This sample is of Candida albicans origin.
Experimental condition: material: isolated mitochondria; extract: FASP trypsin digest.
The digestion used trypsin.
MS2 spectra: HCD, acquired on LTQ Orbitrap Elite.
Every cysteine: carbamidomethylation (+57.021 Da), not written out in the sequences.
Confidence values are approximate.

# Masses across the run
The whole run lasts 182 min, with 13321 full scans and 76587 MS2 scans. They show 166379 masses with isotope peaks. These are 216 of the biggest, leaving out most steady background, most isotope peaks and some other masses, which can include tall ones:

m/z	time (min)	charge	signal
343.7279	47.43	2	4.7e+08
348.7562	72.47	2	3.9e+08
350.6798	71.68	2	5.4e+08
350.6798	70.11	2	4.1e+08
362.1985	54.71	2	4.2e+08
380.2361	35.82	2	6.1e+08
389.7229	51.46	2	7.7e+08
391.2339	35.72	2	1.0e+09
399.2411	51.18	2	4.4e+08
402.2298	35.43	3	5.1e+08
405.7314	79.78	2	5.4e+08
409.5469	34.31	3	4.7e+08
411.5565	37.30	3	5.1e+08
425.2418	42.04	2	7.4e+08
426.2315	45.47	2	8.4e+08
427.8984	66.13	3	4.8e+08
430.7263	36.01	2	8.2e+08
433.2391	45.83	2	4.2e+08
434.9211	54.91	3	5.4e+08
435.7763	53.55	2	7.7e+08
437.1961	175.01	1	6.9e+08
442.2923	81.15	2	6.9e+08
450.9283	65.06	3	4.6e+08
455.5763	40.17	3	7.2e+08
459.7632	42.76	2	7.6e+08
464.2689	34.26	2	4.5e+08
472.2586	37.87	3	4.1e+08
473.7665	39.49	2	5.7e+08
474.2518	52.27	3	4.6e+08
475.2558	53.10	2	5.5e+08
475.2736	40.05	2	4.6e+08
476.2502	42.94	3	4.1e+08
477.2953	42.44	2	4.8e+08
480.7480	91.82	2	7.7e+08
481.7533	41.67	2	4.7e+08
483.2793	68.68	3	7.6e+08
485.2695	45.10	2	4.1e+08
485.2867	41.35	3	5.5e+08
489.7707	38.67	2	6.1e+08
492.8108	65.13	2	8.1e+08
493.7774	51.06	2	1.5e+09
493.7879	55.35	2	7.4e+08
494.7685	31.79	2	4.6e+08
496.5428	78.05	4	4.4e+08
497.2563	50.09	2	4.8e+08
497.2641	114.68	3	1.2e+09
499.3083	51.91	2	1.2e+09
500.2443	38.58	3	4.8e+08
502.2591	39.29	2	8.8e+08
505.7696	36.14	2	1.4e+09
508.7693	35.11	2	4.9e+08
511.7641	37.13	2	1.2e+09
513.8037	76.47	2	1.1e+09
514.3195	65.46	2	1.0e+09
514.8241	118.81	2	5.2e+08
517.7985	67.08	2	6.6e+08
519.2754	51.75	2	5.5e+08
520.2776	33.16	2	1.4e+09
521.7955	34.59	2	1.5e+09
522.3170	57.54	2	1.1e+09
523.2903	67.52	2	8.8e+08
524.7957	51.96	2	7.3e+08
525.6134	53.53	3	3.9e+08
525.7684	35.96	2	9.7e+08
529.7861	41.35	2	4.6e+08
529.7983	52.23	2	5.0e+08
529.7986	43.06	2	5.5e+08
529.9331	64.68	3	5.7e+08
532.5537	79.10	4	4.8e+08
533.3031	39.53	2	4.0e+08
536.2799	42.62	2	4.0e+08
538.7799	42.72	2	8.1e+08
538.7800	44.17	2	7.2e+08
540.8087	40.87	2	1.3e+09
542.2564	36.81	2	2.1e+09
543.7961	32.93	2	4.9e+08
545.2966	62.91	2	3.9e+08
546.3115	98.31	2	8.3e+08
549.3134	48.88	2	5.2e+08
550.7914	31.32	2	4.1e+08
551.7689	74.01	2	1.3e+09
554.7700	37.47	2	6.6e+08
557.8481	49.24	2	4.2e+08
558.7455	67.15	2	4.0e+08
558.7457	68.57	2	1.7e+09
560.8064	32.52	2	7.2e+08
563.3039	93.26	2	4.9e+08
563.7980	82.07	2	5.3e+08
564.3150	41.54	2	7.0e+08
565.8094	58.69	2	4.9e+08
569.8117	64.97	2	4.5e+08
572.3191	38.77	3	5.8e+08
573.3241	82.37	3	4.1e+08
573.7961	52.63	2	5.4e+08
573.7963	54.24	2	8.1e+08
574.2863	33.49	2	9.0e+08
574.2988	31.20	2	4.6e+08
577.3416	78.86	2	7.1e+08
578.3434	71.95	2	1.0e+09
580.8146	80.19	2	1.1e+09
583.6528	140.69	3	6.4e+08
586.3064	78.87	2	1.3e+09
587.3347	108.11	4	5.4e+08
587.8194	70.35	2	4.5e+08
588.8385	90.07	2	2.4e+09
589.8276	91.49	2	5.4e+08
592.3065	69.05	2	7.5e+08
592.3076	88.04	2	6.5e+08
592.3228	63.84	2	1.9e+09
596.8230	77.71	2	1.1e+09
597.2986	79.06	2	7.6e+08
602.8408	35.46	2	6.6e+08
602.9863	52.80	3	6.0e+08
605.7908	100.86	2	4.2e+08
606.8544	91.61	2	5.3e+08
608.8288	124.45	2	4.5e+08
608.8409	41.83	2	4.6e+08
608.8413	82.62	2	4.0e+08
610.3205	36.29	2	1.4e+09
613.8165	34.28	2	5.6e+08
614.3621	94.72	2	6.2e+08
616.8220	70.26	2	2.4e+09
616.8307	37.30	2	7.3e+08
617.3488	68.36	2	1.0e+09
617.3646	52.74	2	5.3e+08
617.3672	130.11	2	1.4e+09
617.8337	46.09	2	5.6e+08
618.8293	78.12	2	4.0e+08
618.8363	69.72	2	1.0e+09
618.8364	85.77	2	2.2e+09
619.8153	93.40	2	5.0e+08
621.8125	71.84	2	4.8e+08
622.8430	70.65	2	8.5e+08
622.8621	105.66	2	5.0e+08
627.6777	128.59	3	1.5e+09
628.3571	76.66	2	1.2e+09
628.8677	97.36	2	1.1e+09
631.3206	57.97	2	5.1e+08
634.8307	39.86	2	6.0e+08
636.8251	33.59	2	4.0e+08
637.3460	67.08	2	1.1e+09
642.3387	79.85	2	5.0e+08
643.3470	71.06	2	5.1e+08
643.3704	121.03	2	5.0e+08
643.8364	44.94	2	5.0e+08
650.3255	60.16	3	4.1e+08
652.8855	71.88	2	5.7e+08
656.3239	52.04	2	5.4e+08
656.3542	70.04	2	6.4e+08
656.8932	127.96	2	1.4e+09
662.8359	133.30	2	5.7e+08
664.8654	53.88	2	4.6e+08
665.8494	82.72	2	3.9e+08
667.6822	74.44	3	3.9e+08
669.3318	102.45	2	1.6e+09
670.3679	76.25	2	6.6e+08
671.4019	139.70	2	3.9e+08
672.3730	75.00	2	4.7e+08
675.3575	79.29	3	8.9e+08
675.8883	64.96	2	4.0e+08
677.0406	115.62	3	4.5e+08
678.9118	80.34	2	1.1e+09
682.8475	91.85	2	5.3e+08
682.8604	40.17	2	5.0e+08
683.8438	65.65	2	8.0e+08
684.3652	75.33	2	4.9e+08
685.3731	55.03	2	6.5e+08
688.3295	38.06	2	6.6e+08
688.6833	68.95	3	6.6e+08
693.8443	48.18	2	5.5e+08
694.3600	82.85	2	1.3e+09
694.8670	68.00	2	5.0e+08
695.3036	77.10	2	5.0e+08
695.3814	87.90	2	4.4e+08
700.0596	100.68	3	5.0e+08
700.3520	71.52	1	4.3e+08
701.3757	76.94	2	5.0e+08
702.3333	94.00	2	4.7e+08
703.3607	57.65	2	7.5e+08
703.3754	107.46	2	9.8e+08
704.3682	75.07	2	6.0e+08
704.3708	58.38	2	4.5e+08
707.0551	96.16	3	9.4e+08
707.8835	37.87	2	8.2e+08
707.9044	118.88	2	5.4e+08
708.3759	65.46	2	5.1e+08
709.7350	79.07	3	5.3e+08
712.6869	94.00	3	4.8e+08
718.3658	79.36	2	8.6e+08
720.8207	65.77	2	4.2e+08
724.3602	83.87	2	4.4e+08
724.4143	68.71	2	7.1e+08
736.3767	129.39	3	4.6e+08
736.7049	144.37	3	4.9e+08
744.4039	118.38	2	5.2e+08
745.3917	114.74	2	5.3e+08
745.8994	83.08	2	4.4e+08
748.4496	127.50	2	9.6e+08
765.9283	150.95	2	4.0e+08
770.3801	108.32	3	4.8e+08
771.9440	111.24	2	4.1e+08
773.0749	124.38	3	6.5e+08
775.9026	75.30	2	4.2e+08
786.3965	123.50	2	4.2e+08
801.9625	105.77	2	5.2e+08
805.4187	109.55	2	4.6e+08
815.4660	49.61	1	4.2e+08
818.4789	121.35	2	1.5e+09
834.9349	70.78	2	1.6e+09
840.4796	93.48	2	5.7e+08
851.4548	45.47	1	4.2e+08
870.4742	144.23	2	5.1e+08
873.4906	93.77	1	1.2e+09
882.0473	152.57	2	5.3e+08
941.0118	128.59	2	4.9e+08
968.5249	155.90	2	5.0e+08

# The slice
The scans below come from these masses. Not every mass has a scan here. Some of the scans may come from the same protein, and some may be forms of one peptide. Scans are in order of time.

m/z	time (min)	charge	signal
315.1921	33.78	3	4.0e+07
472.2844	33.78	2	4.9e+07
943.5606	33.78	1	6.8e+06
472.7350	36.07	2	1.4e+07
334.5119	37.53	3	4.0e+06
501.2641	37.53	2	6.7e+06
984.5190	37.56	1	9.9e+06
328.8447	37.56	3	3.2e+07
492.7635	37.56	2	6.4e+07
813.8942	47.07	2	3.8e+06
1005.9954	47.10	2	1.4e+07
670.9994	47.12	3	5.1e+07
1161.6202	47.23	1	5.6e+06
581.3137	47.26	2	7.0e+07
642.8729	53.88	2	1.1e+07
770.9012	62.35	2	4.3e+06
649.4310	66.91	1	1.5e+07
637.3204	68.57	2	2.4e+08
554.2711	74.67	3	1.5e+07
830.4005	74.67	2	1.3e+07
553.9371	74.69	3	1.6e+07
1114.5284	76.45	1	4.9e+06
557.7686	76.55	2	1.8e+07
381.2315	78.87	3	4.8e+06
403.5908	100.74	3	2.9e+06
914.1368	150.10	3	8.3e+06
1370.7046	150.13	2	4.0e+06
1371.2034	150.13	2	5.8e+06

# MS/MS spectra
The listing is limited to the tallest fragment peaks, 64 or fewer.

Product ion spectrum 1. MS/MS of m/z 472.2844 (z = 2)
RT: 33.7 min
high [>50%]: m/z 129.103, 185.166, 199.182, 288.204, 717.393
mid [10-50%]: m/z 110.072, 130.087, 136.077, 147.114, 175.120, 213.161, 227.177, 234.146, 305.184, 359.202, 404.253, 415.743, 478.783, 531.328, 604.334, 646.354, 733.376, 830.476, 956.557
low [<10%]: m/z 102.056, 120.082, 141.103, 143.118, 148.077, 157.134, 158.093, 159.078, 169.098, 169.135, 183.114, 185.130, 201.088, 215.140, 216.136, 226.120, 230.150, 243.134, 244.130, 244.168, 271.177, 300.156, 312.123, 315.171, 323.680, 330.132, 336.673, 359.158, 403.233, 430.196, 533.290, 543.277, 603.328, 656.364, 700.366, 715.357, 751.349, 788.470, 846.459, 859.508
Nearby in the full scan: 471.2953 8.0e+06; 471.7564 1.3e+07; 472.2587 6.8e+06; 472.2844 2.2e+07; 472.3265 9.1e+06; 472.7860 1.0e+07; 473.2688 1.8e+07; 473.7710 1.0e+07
First choice: LLADKDIR (very high, 99%)
From: Uncharacterized protein (CAALFM_C400230WA, A0A1D8PKZ4)
Fragment annotation:
y2	288.204
a2	199.182
y6	717.393
y1	175.120
y4	531.328
b2	227.177
y5	646.354
y7 2+	415.743
y7	830.476
y6 2+	359.202
int. ADKD	430.196
y3	403.233
int. LA	185.130
b6	656.364
y2-NH3	271.177
int. LAD	300.156
int. LA-CO	157.134
y5 2+	323.680
int. DK	244.130
y6-NH3	700.366
y1-NH3	158.093
int. DKD	359.158
int. DK-CO	216.136
y5-NH3 2+	315.171

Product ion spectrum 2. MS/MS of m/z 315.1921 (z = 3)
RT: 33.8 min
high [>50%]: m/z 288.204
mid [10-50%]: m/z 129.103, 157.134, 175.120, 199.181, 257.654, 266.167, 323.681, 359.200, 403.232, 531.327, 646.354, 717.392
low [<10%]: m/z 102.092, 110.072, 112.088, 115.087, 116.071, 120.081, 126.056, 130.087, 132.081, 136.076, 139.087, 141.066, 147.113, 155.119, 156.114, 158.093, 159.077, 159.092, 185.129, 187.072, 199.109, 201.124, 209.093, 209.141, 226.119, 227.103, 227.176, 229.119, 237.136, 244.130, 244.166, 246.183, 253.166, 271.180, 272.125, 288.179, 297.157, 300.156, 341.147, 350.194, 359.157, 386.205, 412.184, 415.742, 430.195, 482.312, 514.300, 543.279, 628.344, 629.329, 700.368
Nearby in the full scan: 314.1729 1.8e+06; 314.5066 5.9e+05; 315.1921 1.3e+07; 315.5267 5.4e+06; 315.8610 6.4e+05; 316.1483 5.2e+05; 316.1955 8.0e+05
The same neutral mass as scan 1, at another charge and at about the same time. Shared peaks include that scan's y2, y3, y4, y5, y5 2+, y6, y6 2+ and y7 2+.
First choice: LLADKDIR (very high, 99%)
From: Uncharacterized protein (CAALFM_C400230WA, A0A1D8PKZ4)
Fragment annotation:
y2	288.204
y3	403.232
y1	175.120
y5	646.354
y4	531.327
a2	199.181
int. LA-CO	157.134
y6	717.392
y6 2+	359.200
y5 2+	323.681
y4-NH3 2+	257.654
y4 2+	266.167
int. ADKD	430.195
int. LA	185.129
int. AD-CO	159.077
int. DK	244.130
int. DKD	359.157
int. AD	187.072
y2-NH3	271.180
y1-NH3	158.093
int. DI-CO	201.124
y7 2+	415.742
y5-NH3	629.329
y6-H2O 2+	350.194
b2	227.176
y4-NH3	514.300
y3-NH3	386.205
y6-NH3	700.368
imm R-NH3	112.088
int. LAD	300.156
int. DI	229.119
y5-H2O	628.344

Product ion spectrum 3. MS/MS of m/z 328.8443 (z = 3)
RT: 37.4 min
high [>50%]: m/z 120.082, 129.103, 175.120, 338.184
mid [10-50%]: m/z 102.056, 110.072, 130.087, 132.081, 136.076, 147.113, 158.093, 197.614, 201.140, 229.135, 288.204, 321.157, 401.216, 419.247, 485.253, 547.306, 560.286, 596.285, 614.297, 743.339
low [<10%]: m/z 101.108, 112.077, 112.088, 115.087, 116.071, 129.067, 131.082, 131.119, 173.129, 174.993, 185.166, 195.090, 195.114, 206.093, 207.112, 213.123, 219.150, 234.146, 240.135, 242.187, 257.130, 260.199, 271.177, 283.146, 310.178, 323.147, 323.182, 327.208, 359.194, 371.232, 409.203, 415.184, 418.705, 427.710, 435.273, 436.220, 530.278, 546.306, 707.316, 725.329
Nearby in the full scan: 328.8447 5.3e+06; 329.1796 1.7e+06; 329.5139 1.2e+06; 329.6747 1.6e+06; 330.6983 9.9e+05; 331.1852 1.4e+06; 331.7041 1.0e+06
First choice: LKEEFYR (very high, 99%)
From: Csh3p (CSH3, A0A1D8PLU5)
Fragment annotation:
imm F	120.082
y1	175.120
y2	338.184
imm Y	136.076
y5	743.339
y3	485.253
y4	614.297
imm E	102.056
y1-NH3	158.093
y2-NH3	321.157
y4-H2O	596.285
y5-H2O	725.329
y6-NH3 2+	427.710
imm R-NH3	112.088
y6 2+	436.220
b2	242.187
imm K	101.108
b3	371.232

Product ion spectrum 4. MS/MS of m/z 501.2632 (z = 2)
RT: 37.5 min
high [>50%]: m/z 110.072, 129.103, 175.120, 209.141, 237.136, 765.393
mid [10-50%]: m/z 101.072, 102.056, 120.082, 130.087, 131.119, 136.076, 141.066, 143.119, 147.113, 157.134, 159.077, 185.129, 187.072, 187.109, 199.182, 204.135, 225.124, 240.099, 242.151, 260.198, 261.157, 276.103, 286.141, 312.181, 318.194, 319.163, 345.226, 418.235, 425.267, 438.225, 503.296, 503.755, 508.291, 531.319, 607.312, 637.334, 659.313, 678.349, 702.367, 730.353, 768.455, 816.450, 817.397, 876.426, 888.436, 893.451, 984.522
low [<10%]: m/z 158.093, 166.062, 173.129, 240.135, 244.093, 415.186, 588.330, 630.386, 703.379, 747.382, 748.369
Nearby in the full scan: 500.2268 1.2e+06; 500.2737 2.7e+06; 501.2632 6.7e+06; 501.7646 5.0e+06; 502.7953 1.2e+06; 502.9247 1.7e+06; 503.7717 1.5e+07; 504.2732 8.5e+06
First choice: LADNYLHR (very high, 99%)
From: Lipid phosphatase (CAALFM_C407200CA, A0A1D8PMT0)
Fragment annotation:
y1	175.120
imm H	110.072
a2	157.134
imm Y	136.076
y6	817.397
y7	888.436
y5	702.367
b2	185.129
y2	312.181
y3	425.267
y1-NH3	158.093
y4	588.330

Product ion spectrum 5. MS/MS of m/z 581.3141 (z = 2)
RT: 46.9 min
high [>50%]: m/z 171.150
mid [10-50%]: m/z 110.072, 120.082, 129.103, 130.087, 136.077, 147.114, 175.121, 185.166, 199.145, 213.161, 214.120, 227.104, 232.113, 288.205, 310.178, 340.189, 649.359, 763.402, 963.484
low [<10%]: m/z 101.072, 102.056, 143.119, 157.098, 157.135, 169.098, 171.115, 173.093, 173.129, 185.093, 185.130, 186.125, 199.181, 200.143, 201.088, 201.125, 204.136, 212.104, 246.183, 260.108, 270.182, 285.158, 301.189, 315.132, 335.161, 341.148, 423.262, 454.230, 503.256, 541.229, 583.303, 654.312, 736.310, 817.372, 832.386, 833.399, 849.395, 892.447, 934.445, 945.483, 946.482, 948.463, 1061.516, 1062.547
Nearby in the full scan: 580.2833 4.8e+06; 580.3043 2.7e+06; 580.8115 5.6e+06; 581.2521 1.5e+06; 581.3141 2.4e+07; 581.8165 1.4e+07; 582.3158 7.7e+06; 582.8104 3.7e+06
First choice: VVAENPELYK (very high, 99%)
From: Uncharacterized protein (CAALFM_C400230WA, A0A1D8PKZ4)
Fragment annotation:
a2	171.150
y8	963.484
b2	199.145
y5	649.359
imm Y	136.077
y1-H2O	129.103
y1	147.114
y1-NH3	130.087
y6	763.402
y2	310.178
int. PE	227.104
int. PEL	340.189
int. AEN	315.132
y3	423.262
int. AE	201.088
y7	892.447
y9	1062.547
int. AE-CO	173.093
int. ENP	341.148
b3	270.182
int. NP	212.104
int. VA	171.115
imm E	102.056
int. VA-CO	143.119
int. NPEL	454.230
int. PELY	503.256

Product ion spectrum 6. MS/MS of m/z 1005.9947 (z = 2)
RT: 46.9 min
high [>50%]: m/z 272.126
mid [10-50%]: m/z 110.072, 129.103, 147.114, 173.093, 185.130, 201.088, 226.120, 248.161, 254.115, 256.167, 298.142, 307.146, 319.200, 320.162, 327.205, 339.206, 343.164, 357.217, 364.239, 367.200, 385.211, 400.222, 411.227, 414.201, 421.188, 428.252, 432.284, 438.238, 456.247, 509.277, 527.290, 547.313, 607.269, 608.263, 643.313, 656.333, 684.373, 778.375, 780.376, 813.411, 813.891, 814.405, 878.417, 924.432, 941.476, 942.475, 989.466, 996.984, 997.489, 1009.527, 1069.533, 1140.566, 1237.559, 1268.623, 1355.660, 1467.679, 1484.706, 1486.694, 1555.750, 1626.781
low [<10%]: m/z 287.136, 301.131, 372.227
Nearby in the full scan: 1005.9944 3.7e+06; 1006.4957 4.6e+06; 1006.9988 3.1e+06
First choice: EAALAAESQAQQEHDIATK (very high, 99%)
From: Csh3p (CSH3, A0A1D8PLU5)
Fragment annotation:
b3	272.126
b2	201.088
y3	319.200
y12	1355.660
y14	1555.750
y13	1484.706
b4	385.211
y10	1140.566
b5-H2O	438.238
y6	684.373
y2	248.161
y15	1626.781
int. AAL	256.167
b5	456.247
b4-H2O	367.200
b6	527.290
y1-H2O	129.103
y1	147.114
prec-NH3 2+	997.489
b3-H2O	254.115
y5	547.313
b7	656.333
y8 iso1	942.475
y4	432.284
a2	173.093
a5	428.252
a4	357.217
y9	1069.533
imm H	110.072
y8	941.476
int. AALA	327.205
y7	813.411
y14 2+	778.375
int. AL	185.130
b6-H2O	509.277
y15 2+	813.891
y11	1268.623
y13-NH3	1467.679
prec-H2O 2+	996.984
int. SQA	287.136

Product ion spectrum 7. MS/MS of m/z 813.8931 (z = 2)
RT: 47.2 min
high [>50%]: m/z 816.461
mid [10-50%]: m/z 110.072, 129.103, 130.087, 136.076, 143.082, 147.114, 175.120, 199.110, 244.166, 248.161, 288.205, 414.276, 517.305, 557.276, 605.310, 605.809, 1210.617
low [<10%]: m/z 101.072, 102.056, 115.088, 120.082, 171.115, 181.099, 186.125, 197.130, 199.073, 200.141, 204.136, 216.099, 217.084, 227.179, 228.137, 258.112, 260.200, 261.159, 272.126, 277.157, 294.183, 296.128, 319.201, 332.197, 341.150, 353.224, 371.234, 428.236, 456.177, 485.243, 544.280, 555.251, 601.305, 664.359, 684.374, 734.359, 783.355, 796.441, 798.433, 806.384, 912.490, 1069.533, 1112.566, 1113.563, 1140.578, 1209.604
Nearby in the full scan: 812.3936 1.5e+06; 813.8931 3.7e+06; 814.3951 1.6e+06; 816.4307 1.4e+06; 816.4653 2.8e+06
Against scan 6, this peptide measures about 384.20 Da lighter. The two peak together, so the shorter may have broken off the longer in the ion source. The peaks in common include scan 6's y1, y2, y3, y6, y9 and y10. Shifted by that mass: scan 6's b6 to 143.082 (b2 here), b7 to 272.126 (b3 here).
First choice: AAESQAQQEHDIATK (very high, 99%)
From: Csh3p (CSH3, A0A1D8PLU5)
Fragment annotation:
y1-H2O	129.103
y1	147.114
imm H	110.072
y1-NH3	130.087
b2	143.082
y2	248.161
y4-H2O	414.276
y3	319.201
a2	115.088
y10	1140.578
y9	1069.533
b4-H2O	341.150
imm E	102.056
imm Q	101.072
b3	272.126
y6	684.374

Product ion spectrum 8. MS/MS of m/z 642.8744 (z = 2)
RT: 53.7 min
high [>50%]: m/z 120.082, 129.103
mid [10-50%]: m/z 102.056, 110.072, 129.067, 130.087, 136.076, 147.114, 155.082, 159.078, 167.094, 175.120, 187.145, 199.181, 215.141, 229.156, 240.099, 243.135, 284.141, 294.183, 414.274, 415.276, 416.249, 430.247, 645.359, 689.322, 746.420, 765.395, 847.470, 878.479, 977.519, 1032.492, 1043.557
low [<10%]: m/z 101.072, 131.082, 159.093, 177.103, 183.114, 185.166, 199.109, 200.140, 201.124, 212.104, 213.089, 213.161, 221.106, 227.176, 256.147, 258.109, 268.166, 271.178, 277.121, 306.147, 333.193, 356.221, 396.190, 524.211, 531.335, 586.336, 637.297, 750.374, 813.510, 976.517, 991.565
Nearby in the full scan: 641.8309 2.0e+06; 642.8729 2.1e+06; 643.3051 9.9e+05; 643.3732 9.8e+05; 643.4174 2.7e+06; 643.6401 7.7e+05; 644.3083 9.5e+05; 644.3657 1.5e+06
First choice: LKDDHGVIIFK (moderate, 75%) / none of these (very low, 25%)
Fragment annotation:
y1-H2O	129.103
imm F	120.082
y1	147.114
imm H	110.072
y2	294.183
y1-NH3	130.087
b7	765.395
b8	878.479
y9	1043.557
b9	991.565
y10 2+	586.336
y7	813.510

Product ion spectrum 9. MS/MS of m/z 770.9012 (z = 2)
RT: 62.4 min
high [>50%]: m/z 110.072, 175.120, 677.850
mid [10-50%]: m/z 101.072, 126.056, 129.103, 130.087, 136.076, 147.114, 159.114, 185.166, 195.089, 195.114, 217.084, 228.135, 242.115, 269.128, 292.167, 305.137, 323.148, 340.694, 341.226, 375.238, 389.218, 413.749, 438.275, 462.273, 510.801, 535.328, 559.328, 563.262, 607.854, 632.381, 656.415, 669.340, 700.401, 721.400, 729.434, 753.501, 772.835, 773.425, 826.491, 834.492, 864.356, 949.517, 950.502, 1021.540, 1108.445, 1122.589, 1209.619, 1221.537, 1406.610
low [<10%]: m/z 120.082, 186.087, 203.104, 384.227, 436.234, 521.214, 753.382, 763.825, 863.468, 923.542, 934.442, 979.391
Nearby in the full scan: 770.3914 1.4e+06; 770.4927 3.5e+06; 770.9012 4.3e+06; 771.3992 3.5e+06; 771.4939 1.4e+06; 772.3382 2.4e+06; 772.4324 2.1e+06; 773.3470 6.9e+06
First choice: SVPGNHDIGFQTIR (high, 90%)
From: Lipid phosphatase (CAALFM_C407200CA, A0A1D8PMT0)
Fragment annotation:
imm H	110.072
y12 2+	677.850
y1	175.120
imm Q	101.072
y6	721.400
y7	834.492
a2	159.114
y8	949.517
y12-NH3 2+	669.340
int. PGN	269.128
imm F	120.082
int. PGNHD	521.214

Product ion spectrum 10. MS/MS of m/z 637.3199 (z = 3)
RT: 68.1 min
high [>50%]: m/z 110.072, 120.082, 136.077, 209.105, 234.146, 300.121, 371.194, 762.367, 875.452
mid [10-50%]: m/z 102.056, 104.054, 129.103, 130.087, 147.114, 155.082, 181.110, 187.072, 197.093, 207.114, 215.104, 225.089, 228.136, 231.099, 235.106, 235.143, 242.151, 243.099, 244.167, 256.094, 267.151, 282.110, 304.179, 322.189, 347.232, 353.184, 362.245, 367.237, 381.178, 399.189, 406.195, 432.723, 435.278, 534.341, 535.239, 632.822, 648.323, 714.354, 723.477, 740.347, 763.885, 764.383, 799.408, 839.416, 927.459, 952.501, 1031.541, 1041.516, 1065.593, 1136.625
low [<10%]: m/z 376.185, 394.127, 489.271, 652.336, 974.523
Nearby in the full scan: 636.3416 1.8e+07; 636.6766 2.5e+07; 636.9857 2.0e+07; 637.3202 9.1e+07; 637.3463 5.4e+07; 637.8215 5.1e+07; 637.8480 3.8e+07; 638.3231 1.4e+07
First choice: FFDKGPTAEEQAQALEK as its M+1 isotope (low, 50%) / none of these (low, 50%)
From: Uncharacterized protein (CAALFM_C400230WA, A0A1D8PKZ4), if the peptide is right
Fragment annotation:
imm F	120.082
y1-H2O	129.103
y1	147.114
imm E	102.056
y1-NH3	130.087
b8 2+	432.723
a2	267.151

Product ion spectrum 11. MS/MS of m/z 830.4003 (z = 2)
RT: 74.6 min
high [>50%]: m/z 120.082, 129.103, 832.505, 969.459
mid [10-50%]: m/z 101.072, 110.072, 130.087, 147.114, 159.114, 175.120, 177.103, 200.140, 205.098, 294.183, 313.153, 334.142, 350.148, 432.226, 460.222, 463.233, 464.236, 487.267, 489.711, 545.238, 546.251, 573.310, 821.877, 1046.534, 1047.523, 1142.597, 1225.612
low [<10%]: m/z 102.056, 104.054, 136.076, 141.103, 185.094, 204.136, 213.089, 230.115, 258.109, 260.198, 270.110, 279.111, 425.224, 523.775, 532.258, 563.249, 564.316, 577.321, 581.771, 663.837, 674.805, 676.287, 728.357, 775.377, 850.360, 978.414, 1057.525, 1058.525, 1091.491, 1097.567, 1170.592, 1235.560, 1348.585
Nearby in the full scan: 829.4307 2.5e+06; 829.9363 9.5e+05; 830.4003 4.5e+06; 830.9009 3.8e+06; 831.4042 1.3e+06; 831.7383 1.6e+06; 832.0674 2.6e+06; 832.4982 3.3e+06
First choice: GFETGAKPSMTQMFK (very high, 99%)
From: Uncharacterized protein (CAALFM_C400230WA, A0A1D8PKZ4)
Fragment annotation:
y1-H2O	129.103
imm F	120.082
y8	969.459
a2	177.103
b2	205.098
y1	147.114
y2	294.183
y1-NH3	130.087
b6-H2O	545.238
imm Q	101.072
b3	334.142
y11	1225.612
y3	425.224
int. TGA	230.115
b6	563.249
imm M	104.054
y12 2+	663.837
imm E	102.056
y13 2+	728.357
b13-H2O 2+	674.805
int. PSMTQM	676.287

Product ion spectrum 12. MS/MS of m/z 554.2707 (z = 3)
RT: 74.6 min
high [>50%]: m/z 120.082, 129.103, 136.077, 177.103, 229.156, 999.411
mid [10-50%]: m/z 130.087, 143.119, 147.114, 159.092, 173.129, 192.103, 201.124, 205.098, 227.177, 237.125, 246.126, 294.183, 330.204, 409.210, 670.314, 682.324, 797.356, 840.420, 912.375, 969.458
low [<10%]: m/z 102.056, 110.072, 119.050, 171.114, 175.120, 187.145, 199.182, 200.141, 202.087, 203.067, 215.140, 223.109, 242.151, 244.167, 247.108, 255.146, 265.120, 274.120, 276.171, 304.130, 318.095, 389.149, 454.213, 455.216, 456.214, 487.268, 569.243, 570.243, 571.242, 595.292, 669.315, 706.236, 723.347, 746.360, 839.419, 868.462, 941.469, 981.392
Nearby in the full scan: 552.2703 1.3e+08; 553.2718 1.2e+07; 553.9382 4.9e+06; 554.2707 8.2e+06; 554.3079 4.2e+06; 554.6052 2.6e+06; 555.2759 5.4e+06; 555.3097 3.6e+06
First choice: GFETGAKPSMTQMFK as its M+1 isotope (moderate, 70%) / none of these (very low, 30%)
From: Uncharacterized protein (CAALFM_C400230WA, A0A1D8PKZ4), if the peptide is right
Fragment annotation:
imm F	120.082
y1-H2O	129.103
a2	177.103
y2	294.183
y1	147.114
y8	969.458
b2	205.098
y1-NH3	130.087
imm E	102.056
y2-H2O	276.171

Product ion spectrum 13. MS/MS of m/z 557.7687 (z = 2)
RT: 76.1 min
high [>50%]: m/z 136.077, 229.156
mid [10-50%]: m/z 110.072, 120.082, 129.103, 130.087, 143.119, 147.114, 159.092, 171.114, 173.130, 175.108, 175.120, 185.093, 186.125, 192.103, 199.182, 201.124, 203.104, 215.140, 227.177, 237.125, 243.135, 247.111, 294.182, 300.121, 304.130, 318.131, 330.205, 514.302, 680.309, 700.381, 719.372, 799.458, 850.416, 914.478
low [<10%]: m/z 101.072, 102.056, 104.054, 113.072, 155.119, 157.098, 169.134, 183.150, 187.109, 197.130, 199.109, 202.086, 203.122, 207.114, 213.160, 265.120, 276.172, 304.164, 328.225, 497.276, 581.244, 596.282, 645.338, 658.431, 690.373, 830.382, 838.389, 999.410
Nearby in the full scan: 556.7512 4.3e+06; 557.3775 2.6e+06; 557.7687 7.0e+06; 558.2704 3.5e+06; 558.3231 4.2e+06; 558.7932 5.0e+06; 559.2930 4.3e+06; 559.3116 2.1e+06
First choice: TYGLNDFER (high, 90%)
From: Uncharacterized protein Ca20C1.10c (Ca20C1.10c, O93998)
Fragment annotation:
imm Y	136.077
imm F	120.082
y1	175.120
a2	237.125
b2-H2O	247.111
b3-H2O	304.130
y7	850.416
y5	680.309
y2	304.164
b2	265.120
imm E	102.056

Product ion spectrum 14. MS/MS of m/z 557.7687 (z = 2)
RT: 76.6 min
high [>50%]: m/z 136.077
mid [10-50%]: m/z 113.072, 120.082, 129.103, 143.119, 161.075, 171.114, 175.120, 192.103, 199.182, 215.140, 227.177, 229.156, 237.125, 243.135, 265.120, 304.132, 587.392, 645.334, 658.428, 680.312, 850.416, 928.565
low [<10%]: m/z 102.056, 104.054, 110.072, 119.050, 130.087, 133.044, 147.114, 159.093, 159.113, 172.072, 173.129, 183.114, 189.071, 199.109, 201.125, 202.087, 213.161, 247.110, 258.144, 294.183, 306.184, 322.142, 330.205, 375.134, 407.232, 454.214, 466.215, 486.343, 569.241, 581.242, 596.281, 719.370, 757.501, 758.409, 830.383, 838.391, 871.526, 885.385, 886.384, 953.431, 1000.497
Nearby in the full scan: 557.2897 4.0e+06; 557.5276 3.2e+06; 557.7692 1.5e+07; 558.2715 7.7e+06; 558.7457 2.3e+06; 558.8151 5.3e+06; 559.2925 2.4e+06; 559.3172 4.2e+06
Same precursor as scan 13. The peaks in common include that scan's b2, y1, y5 and y7.
First choice: TYGLNDFER (high, 90%)
From: Uncharacterized protein Ca20C1.10c (Ca20C1.10c, O93998)
Fragment annotation:
imm Y	136.077
a2	237.125
imm F	120.082
y1	175.120
b3-H2O	304.132
y5	680.312
y7	850.416
b2	265.120
b2-H2O	247.110
imm E	102.056
b3	322.142

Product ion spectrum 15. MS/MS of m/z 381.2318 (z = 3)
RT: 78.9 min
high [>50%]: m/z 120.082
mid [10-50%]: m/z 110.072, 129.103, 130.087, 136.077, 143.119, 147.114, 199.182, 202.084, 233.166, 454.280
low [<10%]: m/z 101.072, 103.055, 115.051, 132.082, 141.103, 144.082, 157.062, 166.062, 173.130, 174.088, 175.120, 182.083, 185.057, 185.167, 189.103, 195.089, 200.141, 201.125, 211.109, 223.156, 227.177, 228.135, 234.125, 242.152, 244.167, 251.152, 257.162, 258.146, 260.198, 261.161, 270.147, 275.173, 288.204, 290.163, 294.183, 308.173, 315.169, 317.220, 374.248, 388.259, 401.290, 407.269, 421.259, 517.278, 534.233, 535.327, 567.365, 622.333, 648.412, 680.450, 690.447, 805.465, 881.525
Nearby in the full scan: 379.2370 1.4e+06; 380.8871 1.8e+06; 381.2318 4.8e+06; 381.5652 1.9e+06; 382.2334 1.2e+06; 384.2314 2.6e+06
First choice: FISNILHGIK (very high, 99%)
From: Uncharacterized protein (CAALFM_C108760WA, A0A1D8PEE8)
Fragment annotation:
imm F	120.082
a2	233.166
y1-H2O	129.103
y1	147.114
int. SN	202.084
imm H	110.072
int. IL-CO	199.182
y1-NH3	130.087
y4	454.280
y5	567.365
y3	317.220
int. LH	251.152
int. LHG	308.173
b2	261.161
int. HG	195.089
y6	680.450
int. IL	227.177
int. IS	201.125
int. ISN	315.169
int. ILHG	421.259
y2	260.198
int. NI-CO	200.141
y8	881.525
int. IS-CO	173.130
int. SN-CO	174.088
int. NI	228.135
int. LH-CO	223.156

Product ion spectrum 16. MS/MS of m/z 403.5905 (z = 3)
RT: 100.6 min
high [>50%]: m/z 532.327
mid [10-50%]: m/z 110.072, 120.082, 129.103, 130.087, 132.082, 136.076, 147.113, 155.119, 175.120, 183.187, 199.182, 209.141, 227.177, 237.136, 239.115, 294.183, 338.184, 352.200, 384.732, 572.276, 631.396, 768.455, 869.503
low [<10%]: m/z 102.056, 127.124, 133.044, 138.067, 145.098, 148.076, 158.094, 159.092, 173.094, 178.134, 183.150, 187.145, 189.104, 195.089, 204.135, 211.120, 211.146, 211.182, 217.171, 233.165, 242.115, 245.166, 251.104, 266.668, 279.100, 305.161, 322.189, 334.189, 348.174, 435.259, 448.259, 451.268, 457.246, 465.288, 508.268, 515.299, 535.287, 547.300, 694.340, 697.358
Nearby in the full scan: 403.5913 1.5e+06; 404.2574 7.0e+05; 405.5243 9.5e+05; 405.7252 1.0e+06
First choice: ILLTHVPLFR (very high, 99%)
From: Lipid phosphatase (CAALFM_C407200CA, A0A1D8PMT0)
Fragment annotation:
y4	532.327
imm H	110.072
imm F	120.082
a2	199.182
y1	175.120
y5	631.396
int. TH	239.115
int. LTH	352.200
int. HV-CO	209.141
int. HV	237.136
y6	768.455
b2	227.177
y6 2+	384.732
int. THV	338.184
y7	869.503
y7 2+	435.259
y2	322.189
y2-NH3	305.161
y4-NH3	515.299
int. PL	211.146
y1-NH3	158.094
int. PL-CO	183.150
int. HVP	334.189
y4 2+	266.668
int. TH-CO	211.120
int. LLTH	465.288
int. LTHV	451.268

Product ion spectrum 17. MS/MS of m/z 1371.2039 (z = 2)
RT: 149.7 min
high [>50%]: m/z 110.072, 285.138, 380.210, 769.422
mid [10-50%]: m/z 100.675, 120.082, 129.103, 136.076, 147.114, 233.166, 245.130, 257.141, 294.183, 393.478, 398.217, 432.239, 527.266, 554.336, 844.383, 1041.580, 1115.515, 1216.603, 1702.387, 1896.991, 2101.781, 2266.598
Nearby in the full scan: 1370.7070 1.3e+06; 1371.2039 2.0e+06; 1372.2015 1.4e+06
First choice: HFLETTDTGLTQNEIATVSGAFLFK as its M+1 isotope (high, 90%)
From: Uncharacterized protein (CAALFM_C400230WA, A0A1D8PKZ4)
Fragment annotation:
b2	285.138
imm H	110.072
y7	769.422
b3-H2O	380.210
b7	844.383
y1-H2O	129.103
y1	147.114
b3	398.217
b11	1216.603
y4	554.336
a2	257.141
imm F	120.082
y18	1896.991
b10	1115.515
y2	294.183
b4	527.266

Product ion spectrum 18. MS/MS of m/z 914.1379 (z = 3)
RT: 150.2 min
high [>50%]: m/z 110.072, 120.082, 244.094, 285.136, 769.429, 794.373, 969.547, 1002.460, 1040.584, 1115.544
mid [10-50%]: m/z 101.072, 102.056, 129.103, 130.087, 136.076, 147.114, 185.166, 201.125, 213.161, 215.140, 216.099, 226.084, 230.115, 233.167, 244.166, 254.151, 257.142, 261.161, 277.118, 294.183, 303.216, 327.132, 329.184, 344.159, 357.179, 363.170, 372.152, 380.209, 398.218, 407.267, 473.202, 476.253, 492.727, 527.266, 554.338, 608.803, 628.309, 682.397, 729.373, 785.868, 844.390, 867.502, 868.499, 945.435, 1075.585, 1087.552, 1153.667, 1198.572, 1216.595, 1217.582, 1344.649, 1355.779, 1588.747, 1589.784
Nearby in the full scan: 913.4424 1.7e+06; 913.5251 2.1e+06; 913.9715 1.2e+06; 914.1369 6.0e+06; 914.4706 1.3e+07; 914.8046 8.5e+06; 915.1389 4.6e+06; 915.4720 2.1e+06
First choice: HFLETTDTGLTQNEIATVSGAFLFK (very high, 99%)
From: Uncharacterized protein (CAALFM_C400230WA, A0A1D8PKZ4)
Fragment annotation:
y10	1040.584
y7	769.429
int. NE	244.094
imm F	120.082
b2	285.136
b9	1002.460
b10	1115.544
imm H	110.072
y9	969.547
b14 2+	794.373
y2	294.183
y1-H2O	129.103
int. TQ	230.115
int. NEI	357.179
y8	868.499
y1	147.114
y6	682.397
y11	1153.667
y4	554.338
int. NE-H2O	226.084
b7	844.390
a2	257.142
y3	407.267
b8	945.435
b4	527.266
imm Q	101.072
b11	1216.595
int. SGA	216.099
b9-H2O 2+	492.727
y1-NH3	130.087
b11 2+	608.803
b3-H2O	380.209
a10	1087.552
int. FL-CO	233.167
b3	398.218
int. FL	261.161
b11-H2O	1198.572
b5	628.309
imm E	102.056
int. TV	201.125
int. TQNE	473.202
int. TQN	344.159
b12	1344.649
int. LT	215.140
int. QNE	372.152
int. SGAF	363.170

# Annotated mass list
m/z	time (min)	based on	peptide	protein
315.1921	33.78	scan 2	LLADKDIR	Uncharacterized protein (A0A1D8PKZ4)
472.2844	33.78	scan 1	LLADKDIR	Uncharacterized protein (A0A1D8PKZ4)
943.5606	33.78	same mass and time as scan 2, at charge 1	LLADKDIR	Uncharacterized protein (A0A1D8PKZ4)
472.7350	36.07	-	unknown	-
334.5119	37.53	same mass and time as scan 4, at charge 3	LADNYLHR	Lipid phosphatase (A0A1D8PMT0)
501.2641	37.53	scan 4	LADNYLHR	Lipid phosphatase (A0A1D8PMT0)
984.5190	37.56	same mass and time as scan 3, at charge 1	LKEEFYR	CSH3
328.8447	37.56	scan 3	LKEEFYR	CSH3
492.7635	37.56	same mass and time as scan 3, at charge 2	LKEEFYR	CSH3
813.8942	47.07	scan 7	AAESQAQQEHDIATK	CSH3
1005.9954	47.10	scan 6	EAALAAESQAQQEHDIATK	CSH3
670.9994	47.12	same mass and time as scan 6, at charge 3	EAALAAESQAQQEHDIATK	CSH3
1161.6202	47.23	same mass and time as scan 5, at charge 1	VVAENPELYK	Uncharacterized protein (A0A1D8PKZ4)
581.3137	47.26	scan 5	VVAENPELYK	Uncharacterized protein (A0A1D8PKZ4)
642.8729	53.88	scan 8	LKDDHGVIIFK (uncertain)	-
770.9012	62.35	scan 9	SVPGNHDIGFQTIR	Lipid phosphatase (A0A1D8PMT0)
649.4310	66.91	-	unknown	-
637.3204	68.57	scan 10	FFDKGPTAEEQAQALEK as its M+1 isotope (uncertain)	Uncharacterized protein (A0A1D8PKZ4), if the peptide is right
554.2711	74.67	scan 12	GFETGAKPSMTQMFK as its M+1 isotope (uncertain)	Uncharacterized protein (A0A1D8PKZ4), if the peptide is right
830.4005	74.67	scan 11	GFETGAKPSMTQMFK	Uncharacterized protein (A0A1D8PKZ4)
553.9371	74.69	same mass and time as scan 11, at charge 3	GFETGAKPSMTQMFK	Uncharacterized protein (A0A1D8PKZ4)
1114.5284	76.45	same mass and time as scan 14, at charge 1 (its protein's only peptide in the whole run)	TYGLNDFER	Ca20C1.10c (rests on one peptide)
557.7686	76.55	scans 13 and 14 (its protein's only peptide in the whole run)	TYGLNDFER	Ca20C1.10c (rests on one peptide)
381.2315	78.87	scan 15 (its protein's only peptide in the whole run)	FISNILHGIK	Uncharacterized protein (A0A1D8PEE8) (rests on one peptide)
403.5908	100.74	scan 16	ILLTHVPLFR	Lipid phosphatase (A0A1D8PMT0)
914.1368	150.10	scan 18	HFLETTDTGLTQNEIATVSGAFLFK	Uncharacterized protein (A0A1D8PKZ4)
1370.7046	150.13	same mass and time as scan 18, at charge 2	HFLETTDTGLTQNEIATVSGAFLFK	Uncharacterized protein (A0A1D8PKZ4)
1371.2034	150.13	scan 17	HFLETTDTGLTQNEIATVSGAFLFK as its M+1 isotope	Uncharacterized protein (A0A1D8PKZ4)

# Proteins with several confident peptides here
- Scans 1, 2, 5, 11, 17 and 18: 4 peptides of Uncharacterized protein (CAALFM_C400230WA, A0A1D8PKZ4). These scans cover residues 121-130, 143-165 and 173-197 of its 202 residues. Scans 10 and 12 may belong here too.
- Scans 3, 6 and 7: 3 peptides of Csh3p (CSH3, A0A1D8PLU5). These scans cover residues 166-172 and 177-195 of its 236 residues.
- Scans 4, 9 and 16: 3 peptides of Lipid phosphatase (CAALFM_C407200CA, A0A1D8PMT0). These scans cover residues 105-112, 166-179 and 241-250 of its 400 residues.